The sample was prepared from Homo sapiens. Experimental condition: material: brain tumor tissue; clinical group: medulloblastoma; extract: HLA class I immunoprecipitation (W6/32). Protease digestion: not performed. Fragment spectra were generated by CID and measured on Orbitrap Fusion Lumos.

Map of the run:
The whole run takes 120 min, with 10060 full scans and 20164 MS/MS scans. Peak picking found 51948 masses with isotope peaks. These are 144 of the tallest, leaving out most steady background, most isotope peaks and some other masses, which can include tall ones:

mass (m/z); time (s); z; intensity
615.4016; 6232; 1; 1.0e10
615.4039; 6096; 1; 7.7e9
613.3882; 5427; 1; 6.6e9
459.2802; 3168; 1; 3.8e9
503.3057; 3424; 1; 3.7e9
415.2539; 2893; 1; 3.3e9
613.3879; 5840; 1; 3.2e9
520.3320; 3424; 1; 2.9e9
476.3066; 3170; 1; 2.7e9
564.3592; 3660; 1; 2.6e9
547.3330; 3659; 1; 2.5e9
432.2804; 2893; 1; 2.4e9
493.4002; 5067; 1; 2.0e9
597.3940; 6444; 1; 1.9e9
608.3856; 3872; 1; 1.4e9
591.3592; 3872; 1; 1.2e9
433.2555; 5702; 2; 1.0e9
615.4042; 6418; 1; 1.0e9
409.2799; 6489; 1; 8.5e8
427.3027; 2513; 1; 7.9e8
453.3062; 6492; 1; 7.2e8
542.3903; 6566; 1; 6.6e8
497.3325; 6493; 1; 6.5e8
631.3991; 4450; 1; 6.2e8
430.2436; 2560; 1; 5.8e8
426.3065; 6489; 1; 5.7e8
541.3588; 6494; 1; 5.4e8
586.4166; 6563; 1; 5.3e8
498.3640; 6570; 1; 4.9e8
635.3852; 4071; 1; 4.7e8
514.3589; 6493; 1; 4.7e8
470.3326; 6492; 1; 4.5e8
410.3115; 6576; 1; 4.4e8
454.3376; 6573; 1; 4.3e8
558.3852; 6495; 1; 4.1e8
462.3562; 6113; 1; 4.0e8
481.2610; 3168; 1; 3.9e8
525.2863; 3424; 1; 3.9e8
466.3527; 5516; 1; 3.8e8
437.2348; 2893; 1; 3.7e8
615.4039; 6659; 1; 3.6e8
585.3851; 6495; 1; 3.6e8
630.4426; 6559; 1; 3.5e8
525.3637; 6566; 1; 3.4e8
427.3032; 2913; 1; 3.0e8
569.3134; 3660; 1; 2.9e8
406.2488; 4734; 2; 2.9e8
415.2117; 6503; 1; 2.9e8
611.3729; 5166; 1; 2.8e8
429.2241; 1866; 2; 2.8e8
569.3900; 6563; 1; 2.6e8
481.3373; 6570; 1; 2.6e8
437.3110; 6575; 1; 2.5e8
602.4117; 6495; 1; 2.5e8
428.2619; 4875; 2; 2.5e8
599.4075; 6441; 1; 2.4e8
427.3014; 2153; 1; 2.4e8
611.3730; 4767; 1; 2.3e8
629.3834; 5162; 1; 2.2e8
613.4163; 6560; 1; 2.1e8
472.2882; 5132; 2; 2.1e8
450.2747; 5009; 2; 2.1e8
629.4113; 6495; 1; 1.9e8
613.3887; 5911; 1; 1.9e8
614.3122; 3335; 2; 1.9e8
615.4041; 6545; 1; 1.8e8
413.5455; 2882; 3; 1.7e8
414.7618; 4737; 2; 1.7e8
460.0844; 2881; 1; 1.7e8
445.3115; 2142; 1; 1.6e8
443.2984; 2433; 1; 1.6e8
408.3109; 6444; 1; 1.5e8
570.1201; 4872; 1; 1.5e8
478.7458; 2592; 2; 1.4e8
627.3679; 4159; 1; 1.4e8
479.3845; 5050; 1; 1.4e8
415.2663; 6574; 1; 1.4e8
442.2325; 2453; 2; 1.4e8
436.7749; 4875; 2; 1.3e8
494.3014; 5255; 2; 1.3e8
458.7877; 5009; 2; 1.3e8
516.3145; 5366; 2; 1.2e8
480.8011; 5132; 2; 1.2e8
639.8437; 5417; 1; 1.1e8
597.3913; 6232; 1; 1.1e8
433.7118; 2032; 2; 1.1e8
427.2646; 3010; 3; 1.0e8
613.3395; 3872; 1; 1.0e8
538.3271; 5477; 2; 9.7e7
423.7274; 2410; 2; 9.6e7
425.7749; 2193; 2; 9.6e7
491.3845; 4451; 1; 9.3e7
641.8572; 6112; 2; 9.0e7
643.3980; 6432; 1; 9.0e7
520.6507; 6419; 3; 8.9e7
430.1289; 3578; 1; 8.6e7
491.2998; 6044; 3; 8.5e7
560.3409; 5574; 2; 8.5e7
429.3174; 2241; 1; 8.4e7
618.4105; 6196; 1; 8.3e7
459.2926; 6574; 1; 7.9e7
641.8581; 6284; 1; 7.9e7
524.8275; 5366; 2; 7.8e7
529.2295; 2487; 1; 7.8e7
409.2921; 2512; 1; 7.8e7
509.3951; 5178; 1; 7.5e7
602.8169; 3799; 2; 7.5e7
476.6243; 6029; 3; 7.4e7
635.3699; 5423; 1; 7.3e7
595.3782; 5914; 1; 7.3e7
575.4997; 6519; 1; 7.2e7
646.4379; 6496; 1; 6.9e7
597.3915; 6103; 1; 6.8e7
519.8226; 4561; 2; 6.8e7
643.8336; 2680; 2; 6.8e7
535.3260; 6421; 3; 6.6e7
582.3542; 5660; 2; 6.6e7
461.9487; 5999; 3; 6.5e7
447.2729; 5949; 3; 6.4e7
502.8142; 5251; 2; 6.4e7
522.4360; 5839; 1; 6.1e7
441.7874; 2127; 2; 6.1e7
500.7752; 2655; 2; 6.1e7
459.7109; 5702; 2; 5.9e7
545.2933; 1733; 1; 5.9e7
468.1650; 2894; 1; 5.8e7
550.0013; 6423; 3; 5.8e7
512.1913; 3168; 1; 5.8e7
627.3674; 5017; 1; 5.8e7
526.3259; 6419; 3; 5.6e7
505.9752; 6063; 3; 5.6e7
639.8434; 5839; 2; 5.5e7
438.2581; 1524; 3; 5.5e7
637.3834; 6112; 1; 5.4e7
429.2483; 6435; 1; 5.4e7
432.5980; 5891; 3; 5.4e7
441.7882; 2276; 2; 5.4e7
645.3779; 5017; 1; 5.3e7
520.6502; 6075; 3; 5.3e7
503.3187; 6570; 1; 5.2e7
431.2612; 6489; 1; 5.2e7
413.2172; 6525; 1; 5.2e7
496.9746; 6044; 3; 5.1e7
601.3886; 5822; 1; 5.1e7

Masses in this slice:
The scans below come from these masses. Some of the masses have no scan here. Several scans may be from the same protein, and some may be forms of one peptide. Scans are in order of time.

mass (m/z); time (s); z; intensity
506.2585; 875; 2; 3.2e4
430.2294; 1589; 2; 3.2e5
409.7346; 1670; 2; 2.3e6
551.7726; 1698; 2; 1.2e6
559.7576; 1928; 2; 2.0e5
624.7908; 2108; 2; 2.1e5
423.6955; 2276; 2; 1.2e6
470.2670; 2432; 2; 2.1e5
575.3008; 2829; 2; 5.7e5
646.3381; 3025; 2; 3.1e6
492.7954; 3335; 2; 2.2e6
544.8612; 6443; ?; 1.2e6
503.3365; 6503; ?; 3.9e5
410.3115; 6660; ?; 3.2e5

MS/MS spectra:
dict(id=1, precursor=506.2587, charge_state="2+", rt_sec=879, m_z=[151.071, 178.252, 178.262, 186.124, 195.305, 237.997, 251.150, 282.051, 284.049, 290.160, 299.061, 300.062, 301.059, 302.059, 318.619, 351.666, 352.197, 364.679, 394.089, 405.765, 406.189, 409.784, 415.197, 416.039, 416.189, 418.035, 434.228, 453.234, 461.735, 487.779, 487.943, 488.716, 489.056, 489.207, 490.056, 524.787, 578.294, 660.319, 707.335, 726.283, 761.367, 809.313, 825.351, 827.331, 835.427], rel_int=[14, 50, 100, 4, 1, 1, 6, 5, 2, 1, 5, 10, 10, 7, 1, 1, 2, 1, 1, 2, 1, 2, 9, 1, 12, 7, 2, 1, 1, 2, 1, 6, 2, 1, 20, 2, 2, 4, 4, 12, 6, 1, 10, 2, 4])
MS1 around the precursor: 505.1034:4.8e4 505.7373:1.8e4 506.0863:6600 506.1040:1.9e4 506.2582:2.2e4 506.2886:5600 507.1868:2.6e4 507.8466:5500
Proposed peptide: HLTPEEKSA (high, 90%)
Protein: Hemoglobin subunit beta (HBB, P68871) (or a close relative)
Interpreted peaks:
m/z 251.150: b2
m/z 352.197: b3
m/z 434.228: y4
m/z 461.735: b8++
m/z 578.294: b5
m/z 660.319: y6
m/z 707.335: b6
m/z 761.367: y7
m/z 835.427: b7

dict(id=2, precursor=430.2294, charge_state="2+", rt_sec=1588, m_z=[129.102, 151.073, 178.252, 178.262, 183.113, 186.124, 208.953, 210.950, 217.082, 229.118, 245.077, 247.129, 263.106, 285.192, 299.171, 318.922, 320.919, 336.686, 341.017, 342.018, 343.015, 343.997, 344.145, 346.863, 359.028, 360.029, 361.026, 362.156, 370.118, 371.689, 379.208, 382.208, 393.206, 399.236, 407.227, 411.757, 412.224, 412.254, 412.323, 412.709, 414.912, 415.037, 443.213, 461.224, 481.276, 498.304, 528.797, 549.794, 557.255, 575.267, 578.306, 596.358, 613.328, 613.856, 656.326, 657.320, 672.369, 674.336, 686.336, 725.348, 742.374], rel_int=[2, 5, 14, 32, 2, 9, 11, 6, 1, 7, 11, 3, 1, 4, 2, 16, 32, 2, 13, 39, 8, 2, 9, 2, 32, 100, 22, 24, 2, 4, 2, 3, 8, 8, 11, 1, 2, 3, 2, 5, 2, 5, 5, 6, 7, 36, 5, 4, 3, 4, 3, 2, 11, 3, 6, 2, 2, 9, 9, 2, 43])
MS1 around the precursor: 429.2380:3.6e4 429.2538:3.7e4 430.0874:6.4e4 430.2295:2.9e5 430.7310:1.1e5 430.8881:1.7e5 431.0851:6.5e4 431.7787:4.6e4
Proposed peptide: GKVNVDEV (very high, 99%)
Protein: Hemoglobin subunit beta (HBB, P68871) (or a close relative)
Interpreted peaks:
m/z 186.124: b2
m/z 229.118: y2-H2O
m/z 247.129: y2
m/z 285.192: b3
m/z 344.145: y3-H2O
m/z 362.156: y3
m/z 371.689: b7++
m/z 382.208: b4-NH3
m/z 393.206: y7-NH3++
m/z 399.236: b4
m/z 443.213: y4-H2O
m/z 461.224: y4
m/z 481.276: b5-NH3
m/z 498.304: b5
m/z 557.255: y5-H2O
m/z 575.267: y5
m/z 613.328: b6
m/z 656.326: y6-H2O
m/z 674.336: y6
m/z 725.348: b7-NH3
m/z 742.374: b7

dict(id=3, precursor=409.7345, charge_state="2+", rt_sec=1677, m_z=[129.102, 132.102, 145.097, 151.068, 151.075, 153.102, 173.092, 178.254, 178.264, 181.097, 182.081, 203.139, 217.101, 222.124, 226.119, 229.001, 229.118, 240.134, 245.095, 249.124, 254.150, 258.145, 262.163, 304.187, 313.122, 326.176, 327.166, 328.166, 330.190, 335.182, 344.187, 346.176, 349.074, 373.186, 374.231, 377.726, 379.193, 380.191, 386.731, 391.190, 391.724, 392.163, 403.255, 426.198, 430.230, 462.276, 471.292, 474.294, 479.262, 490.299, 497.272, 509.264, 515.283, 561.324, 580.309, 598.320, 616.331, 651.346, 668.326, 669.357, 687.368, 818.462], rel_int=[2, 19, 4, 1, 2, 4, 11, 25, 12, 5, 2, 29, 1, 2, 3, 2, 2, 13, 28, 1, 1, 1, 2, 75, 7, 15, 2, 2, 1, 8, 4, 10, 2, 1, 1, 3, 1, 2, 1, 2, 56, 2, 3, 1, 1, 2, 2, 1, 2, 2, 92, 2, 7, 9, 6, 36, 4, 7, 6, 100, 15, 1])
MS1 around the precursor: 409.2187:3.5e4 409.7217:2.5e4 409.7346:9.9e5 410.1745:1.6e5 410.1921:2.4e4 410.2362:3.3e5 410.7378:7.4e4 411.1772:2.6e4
Proposed peptide: EKSAVTAL (very high, 99%)
Protein: Hemoglobin subunit beta (HBB, P68871) (or a close relative)
Interpreted peaks:
m/z 132.102: y1
m/z 145.097: internal-TA-CO
m/z 173.092: internal-TA
m/z 203.139: y2
m/z 240.134: b2-H2O
m/z 258.145: b2
m/z 304.187: y3
m/z 327.166: b3-H2O
m/z 335.182: b7-H2O++
m/z 344.187: b7++
m/z 403.255: y4
m/z 474.294: y5
m/z 497.272: b5-H2O
m/z 515.283: b5
m/z 561.324: y6
m/z 598.320: b6-H2O
m/z 616.331: b6
m/z 669.357: b7-H2O
m/z 687.368: b7
m/z 818.462: prec

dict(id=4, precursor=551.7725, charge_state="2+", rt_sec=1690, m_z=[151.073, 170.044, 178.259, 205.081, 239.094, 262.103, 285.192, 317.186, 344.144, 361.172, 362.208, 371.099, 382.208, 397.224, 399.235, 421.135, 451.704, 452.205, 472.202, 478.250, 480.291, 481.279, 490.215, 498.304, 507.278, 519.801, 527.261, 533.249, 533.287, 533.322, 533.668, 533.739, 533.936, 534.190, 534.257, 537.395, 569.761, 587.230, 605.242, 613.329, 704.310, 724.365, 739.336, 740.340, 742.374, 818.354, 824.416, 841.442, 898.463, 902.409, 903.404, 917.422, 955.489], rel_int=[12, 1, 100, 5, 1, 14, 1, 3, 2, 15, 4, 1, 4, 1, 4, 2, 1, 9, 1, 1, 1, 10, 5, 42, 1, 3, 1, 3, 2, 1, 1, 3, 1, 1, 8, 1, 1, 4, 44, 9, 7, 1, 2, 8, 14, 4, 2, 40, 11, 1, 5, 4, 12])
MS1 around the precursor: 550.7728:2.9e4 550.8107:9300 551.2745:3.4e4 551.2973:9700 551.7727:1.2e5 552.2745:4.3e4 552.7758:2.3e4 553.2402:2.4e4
Relative to scan 2, the neutral mass is about 243.09 Da heavier. Shared peaks include that scan's b3, b4, b5, b6 and b7. Moved by the same mass: that scan's y2 to 490.215 (y5 here), y3 to 605.242 (y6 here), y4 to 704.310 (y7 here), y5 to 818.354 (y8 here), y6 to 917.422 (y9 here).
Proposed peptide: GKVNVDEVGGE (very high, 99%)
Protein: Hemoglobin subunit beta (HBB, P68871) (or a close relative)
Interpreted peaks:
m/z 205.081: y2
m/z 262.103: y3
m/z 285.192: b3
m/z 344.144: internal-VDE
m/z 361.172: y4
m/z 382.208: b4-NH3
m/z 399.235: b4
m/z 472.202: y5-H2O
m/z 478.250: b10++
m/z 480.291: b5-H2O
m/z 481.279: b5-NH3
m/z 490.215: y5
m/z 498.304: b5
m/z 587.230: y6-H2O
m/z 605.242: y6
m/z 613.329: b6
m/z 704.310: y7
m/z 724.365: b7-H2O
m/z 742.374: b7
m/z 818.354: y8
m/z 824.416: b8-NH3
m/z 841.442: b8
m/z 898.463: b9
m/z 917.422: y9
m/z 955.489: b10

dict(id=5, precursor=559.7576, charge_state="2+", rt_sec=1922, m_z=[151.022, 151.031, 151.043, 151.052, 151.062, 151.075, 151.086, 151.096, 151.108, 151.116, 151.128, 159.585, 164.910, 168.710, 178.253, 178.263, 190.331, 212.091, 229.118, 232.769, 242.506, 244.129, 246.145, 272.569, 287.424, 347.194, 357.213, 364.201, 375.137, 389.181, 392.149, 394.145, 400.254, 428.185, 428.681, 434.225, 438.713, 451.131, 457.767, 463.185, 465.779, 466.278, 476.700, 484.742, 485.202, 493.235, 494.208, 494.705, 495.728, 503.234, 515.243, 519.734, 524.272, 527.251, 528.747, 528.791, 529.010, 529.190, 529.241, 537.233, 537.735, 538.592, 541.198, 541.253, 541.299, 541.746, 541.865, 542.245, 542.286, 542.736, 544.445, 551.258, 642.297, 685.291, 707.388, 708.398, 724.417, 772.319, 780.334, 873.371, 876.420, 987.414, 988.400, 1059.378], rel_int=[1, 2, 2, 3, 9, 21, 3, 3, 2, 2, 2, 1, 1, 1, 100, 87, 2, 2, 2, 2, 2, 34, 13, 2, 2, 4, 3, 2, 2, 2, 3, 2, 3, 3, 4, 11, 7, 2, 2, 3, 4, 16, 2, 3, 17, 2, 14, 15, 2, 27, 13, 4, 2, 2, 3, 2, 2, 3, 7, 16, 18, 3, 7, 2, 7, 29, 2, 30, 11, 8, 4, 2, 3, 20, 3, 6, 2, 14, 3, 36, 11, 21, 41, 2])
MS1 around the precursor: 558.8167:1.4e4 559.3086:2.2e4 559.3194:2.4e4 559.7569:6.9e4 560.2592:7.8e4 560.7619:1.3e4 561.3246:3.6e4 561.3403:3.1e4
Proposed peptide: [Acetyl]-AEGDNRSTNL (very high, 99%)
Protein: ADP-ribosylation factor-like protein 6-interacting protein 1 (ARL6IP1, Q15041)
Interpreted peaks:
m/z 229.118: y2-NH3
m/z 246.145: y2
m/z 347.194: y3
m/z 428.185: b8-H2O++
m/z 434.225: y4
m/z 438.713: y8++
m/z 485.202: b9-H2O++
m/z 494.208: b9++
m/z 503.234: y9++
m/z 529.190: b5
m/z 685.291: b6
m/z 772.319: b7
m/z 873.371: b8
m/z 876.420: y8
m/z 987.414: b9

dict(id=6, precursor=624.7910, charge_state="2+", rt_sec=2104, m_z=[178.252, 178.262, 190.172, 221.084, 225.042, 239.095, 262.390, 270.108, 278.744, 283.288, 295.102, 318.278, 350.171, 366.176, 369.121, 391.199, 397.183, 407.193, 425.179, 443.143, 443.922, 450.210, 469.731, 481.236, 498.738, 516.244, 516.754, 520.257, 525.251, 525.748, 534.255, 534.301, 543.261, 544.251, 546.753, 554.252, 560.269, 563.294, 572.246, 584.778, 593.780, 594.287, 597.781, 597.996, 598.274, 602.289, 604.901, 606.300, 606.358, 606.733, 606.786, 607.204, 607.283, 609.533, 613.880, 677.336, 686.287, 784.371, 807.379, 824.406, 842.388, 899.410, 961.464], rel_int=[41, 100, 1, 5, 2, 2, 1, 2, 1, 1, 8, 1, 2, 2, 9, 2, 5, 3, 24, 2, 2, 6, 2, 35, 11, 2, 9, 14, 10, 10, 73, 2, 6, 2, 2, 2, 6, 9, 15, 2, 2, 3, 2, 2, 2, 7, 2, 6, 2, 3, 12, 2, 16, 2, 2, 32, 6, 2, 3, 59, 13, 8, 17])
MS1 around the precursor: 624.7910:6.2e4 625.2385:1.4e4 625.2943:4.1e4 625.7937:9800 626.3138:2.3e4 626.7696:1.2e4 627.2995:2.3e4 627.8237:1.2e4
Proposed peptide: [Acetyl]-SSAHFNRGPAY (very high, 99%)
Protein: Calponin-1 (CNN1, P51911)
Interpreted peaks:
m/z 270.108: b3-H2O
m/z 350.171: y3
m/z 397.183: a4
m/z 407.193: y4
m/z 425.179: b4
m/z 450.210: b8++
m/z 481.236: y8++
m/z 498.738: b9++
m/z 516.754: y9++
m/z 525.251: b10-H2O++
m/z 525.748: b10-H2O++ iso1
m/z 534.255: b10++
m/z 544.251: a5
m/z 560.269: y10++
m/z 563.294: y5
m/z 572.246: b5
m/z 677.336: y6
m/z 686.287: b6
m/z 807.379: y7-NH3
m/z 824.406: y7
m/z 842.388: b7
m/z 899.410: b8
m/z 961.464: y8

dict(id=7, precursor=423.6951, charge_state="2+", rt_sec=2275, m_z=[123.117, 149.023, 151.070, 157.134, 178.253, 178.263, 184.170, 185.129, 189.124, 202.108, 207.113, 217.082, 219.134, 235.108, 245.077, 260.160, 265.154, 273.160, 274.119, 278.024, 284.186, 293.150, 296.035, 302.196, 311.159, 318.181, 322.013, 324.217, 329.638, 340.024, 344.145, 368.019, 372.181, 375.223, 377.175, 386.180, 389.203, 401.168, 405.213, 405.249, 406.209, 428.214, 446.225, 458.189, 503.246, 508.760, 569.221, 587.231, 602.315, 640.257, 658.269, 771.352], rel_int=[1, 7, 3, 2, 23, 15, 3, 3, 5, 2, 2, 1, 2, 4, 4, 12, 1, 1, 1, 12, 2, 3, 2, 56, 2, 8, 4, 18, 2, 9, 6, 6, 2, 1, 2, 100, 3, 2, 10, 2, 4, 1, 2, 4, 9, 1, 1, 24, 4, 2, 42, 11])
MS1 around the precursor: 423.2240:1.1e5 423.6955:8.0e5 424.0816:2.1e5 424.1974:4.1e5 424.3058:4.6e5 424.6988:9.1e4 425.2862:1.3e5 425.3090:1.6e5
Proposed peptide: DEVGGEALG (very high, 99%)
Protein: Hemoglobin subunit beta (HBB, P68871) (or a close relative)
Interpreted peaks:
m/z 189.124: y2
m/z 217.082: a2
m/z 245.077: b2
m/z 260.160: y3
m/z 344.145: b3
m/z 389.203: y4
m/z 401.168: b4
m/z 428.214: y5-H2O
m/z 446.225: y5
m/z 458.189: b5
m/z 503.246: y6
m/z 569.221: b6-H2O
m/z 587.231: b6
m/z 602.315: y7
m/z 640.257: b7-H2O
m/z 658.269: b7
m/z 771.352: b8

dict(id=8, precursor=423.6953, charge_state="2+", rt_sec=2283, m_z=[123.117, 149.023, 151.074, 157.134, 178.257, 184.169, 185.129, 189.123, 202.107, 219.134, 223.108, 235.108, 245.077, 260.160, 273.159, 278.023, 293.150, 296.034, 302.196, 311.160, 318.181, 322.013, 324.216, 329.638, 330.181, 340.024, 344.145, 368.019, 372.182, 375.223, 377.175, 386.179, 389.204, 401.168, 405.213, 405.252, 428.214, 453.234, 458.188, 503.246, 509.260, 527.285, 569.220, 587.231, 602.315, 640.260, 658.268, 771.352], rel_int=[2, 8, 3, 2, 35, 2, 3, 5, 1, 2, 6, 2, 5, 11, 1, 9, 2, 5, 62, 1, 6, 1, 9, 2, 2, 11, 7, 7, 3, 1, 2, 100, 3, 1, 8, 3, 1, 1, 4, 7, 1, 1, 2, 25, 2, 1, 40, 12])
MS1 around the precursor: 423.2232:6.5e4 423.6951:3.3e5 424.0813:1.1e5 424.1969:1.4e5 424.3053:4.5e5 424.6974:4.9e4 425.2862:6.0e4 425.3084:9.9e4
Same precursor as scan 7 and at about the same time. Shared peaks include scan 7's b6, b7, b8, y2, y3, y4, y6 and y7.
Proposed peptide: DEVGGEALG (very high, 99%)
Protein: Hemoglobin subunit beta (HBB, P68871) (or a close relative)
Interpreted peaks:
m/z 189.123: y2
m/z 245.077: b2
m/z 260.160: y3
m/z 344.145: b3
m/z 389.204: y4
m/z 401.168: b4
m/z 428.214: y5-H2O
m/z 458.188: b5
m/z 503.246: y6
m/z 569.220: b6-H2O
m/z 587.231: b6
m/z 602.315: y7
m/z 640.260: b7-H2O
m/z 658.268: b7
m/z 771.352: b8

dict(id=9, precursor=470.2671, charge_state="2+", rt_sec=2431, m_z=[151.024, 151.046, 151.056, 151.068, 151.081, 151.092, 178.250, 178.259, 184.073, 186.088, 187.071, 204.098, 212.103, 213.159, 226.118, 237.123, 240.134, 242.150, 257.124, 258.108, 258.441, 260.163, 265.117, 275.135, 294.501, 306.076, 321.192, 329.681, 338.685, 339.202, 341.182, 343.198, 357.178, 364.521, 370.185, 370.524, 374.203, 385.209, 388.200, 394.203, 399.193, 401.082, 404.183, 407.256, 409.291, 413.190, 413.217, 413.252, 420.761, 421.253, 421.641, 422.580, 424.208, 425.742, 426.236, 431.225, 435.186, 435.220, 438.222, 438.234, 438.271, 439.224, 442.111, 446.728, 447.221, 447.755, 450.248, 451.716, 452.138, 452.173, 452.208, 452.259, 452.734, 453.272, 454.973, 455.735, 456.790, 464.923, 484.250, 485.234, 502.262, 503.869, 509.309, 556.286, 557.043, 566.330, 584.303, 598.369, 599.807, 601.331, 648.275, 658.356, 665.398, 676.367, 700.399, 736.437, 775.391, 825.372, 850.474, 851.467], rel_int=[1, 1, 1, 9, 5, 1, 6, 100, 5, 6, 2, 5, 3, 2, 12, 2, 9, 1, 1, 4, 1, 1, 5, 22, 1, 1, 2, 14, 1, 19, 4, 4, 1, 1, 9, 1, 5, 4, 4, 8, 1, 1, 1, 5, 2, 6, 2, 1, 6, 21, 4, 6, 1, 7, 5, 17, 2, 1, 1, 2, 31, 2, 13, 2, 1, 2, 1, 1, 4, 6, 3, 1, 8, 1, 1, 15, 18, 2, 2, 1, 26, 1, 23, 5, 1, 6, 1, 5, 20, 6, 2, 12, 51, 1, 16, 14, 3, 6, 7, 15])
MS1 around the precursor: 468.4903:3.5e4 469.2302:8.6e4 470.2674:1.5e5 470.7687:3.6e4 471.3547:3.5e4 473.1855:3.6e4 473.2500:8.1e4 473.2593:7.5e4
Proposed peptide: [Gln->pyro-Glu]-QKVVAGVANA (very high, 99%)
Protein: Hemoglobin subunit beta (HBB, P68871) (or a close relative)
Interpreted peaks:
m/z 186.088: y2-H2O
m/z 187.071: y2-NH3
m/z 204.098: y2
m/z 240.134: b2
m/z 257.124: y3-H2O
m/z 258.108: y3-NH3
m/z 275.135: y3
m/z 321.192: b3-H2O
m/z 339.202: b3
m/z 357.178: y4-NH3
m/z 374.203: y4
m/z 425.742: b9++
m/z 431.225: y5
m/z 438.271: b4
m/z 485.234: y6-NH3
m/z 502.262: y6
m/z 509.309: b5
m/z 566.330: b6
m/z 584.303: y7-NH3
m/z 601.331: y7
m/z 665.398: b7
m/z 700.399: y8
m/z 736.437: b8
m/z 850.474: b9

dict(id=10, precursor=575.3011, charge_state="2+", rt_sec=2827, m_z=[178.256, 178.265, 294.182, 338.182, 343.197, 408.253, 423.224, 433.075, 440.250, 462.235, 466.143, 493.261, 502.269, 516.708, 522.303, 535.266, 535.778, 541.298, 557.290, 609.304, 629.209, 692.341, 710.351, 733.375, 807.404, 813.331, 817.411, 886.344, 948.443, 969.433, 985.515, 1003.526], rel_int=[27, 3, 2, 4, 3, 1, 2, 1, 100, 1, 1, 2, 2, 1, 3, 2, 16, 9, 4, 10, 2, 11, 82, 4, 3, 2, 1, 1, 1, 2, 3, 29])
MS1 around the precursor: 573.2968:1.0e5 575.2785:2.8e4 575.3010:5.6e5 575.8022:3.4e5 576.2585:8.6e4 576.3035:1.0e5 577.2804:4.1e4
Proposed peptide: FGKEFTPPVQ (very high, 99%)
Protein: Hemoglobin subunit beta (HBB, P68871) (or a close relative)
Interpreted peaks:
m/z 294.182: internal-PPV
m/z 343.197: y3
m/z 423.224: y4-NH3
m/z 440.250: y4
m/z 462.235: b4
m/z 493.261: b9-H2O++
m/z 502.269: b9++
m/z 541.298: y5
m/z 609.304: b5
m/z 692.341: b6-H2O
m/z 710.351: b6
m/z 807.404: b7
m/z 817.411: y7
m/z 985.515: b9-H2O
m/z 1003.526: b9

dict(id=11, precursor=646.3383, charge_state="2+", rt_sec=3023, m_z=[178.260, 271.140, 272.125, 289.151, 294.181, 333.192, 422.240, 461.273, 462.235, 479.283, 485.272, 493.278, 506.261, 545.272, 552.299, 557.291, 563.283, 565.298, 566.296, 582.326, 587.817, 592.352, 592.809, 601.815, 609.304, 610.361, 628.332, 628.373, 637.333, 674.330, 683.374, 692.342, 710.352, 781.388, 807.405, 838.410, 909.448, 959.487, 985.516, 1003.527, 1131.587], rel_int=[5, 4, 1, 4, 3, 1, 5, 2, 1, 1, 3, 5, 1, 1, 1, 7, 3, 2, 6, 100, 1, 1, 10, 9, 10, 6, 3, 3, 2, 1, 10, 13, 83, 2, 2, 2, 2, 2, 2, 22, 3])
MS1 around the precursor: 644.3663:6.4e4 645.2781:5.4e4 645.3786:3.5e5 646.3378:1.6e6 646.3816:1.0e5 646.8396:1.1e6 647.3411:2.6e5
Compared with scan 10, the neutral mass is about 142.07 Da heavier. Shared peaks include scan 10's b4, b5, b6, b7 and b9. Moved by the same mass: scan 10's y3 to 485.272 (y5 here), y4 to 582.326 (y6 here), y5 to 683.374 (y7 here), y7 to 959.487 (y9 here).
Proposed peptide: FGKEFTPPVQAA (very high, 99%)
Protein: Hemoglobin subunit beta (HBB, P68871) (or a close relative)
Interpreted peaks:
m/z 271.140: y3-H2O
m/z 272.125: y3-NH3
m/z 289.151: y3
m/z 294.181: internal-PPV
m/z 333.192: b3
m/z 422.240: internal-PPVQ
m/z 462.235: b4
m/z 485.272: y5
m/z 493.278: internal-PPVQA
m/z 506.261: internal-KEFT
m/z 557.291: b10-H2O++
m/z 565.298: y6-NH3
m/z 566.296: b10++
m/z 582.326: y6
m/z 592.809: b11-H2O++
m/z 601.815: b11++
m/z 609.304: b5
m/z 637.333: prec-H2O++
m/z 683.374: y7
m/z 692.342: b6-H2O
m/z 710.352: b6
m/z 807.405: b7
m/z 959.487: y9
m/z 985.516: b9-H2O
m/z 1003.527: b9
m/z 1131.587: b10

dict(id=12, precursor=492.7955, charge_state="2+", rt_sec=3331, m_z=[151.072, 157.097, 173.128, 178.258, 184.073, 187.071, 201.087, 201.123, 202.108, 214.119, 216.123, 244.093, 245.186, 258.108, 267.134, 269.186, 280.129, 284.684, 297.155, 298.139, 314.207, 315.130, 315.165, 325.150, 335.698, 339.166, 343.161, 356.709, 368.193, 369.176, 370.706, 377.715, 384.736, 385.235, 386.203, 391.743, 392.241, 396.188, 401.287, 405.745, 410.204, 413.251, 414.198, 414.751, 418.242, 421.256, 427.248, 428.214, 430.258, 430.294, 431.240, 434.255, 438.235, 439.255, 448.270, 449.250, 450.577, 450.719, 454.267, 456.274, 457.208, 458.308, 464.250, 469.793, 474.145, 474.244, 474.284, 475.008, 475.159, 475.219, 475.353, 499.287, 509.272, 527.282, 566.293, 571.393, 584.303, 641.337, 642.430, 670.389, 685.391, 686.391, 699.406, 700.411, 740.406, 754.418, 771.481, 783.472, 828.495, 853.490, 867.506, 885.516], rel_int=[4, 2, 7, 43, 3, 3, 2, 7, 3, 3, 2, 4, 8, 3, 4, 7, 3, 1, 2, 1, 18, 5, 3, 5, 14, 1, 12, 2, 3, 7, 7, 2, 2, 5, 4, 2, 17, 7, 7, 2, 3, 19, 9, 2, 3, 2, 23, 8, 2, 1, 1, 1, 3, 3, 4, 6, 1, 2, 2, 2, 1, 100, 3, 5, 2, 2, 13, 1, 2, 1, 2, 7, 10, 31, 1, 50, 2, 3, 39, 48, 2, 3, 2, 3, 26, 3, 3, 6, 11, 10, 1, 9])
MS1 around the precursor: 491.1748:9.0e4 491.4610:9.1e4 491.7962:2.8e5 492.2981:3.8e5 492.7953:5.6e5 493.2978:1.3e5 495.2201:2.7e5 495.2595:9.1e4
Proposed peptide: VGGEALGRLL (very high, 99%)
Protein: Hemoglobin subunit beta (HBB, P68871) (or a close relative)
Interpreted peaks:
m/z 157.097: b2
m/z 187.071: internal-GE
m/z 201.087: internal-EA
m/z 214.119: b3
m/z 244.093: internal-GGE
m/z 245.186: y2
m/z 258.108: internal-GEA
m/z 315.130: internal-GGEA
m/z 315.165: a4
m/z 325.150: b4-H2O
m/z 343.161: b4
m/z 370.706: b8++
m/z 386.203: a5
m/z 396.188: b5-H2O
m/z 401.287: y3
m/z 405.745: y8-H2O++
m/z 414.198: b5
m/z 414.751: y8++
m/z 418.242: b9-H2O++
m/z 427.248: b9++
m/z 434.255: y9-H2O++
m/z 458.308: y4
m/z 499.287: a6
m/z 509.272: b6-H2O
m/z 527.282: b6
m/z 566.293: b7-H2O
m/z 571.393: y5
m/z 584.303: b7
m/z 642.430: y6
m/z 740.406: b8
m/z 828.495: y8
m/z 853.490: b9
m/z 867.506: y9-H2O
m/z 885.516: y9

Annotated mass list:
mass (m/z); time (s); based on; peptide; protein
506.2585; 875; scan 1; HLTPEEKSA; HBB (or a close relative)
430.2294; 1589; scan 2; GKVNVDEV; HBB (or a close relative)
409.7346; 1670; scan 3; EKSAVTAL; HBB (or a close relative)
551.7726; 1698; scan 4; GKVNVDEVGGE; HBB (or a close relative)
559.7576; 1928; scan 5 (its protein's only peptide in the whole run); [Acetyl]-AEGDNRSTNL; ARL6IP1 (rests on one peptide)
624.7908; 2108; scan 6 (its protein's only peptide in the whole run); [Acetyl]-SSAHFNRGPAY; CNN1 (rests on one peptide)
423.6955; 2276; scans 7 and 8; DEVGGEALG; HBB (or a close relative)
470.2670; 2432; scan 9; [Gln->pyro-Glu]-QKVVAGVANA; HBB (or a close relative)
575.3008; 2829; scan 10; FGKEFTPPVQ; HBB (or a close relative)
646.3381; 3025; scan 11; FGKEFTPPVQAA; HBB (or a close relative)
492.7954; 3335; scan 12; VGGEALGRLL; HBB (or a close relative)
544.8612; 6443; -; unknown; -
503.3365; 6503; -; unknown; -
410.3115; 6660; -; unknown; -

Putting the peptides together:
- Scans 1, 2, 3, 4, 7, 8, 9, 10, 11 and 12: 9 peptides of Hemoglobin subunit beta (HBB, P68871). These scans cover residues 3-15, 17-33, 119-130 and 132-141 of its 147 residues. 2 of the peptides could also come from a close relative.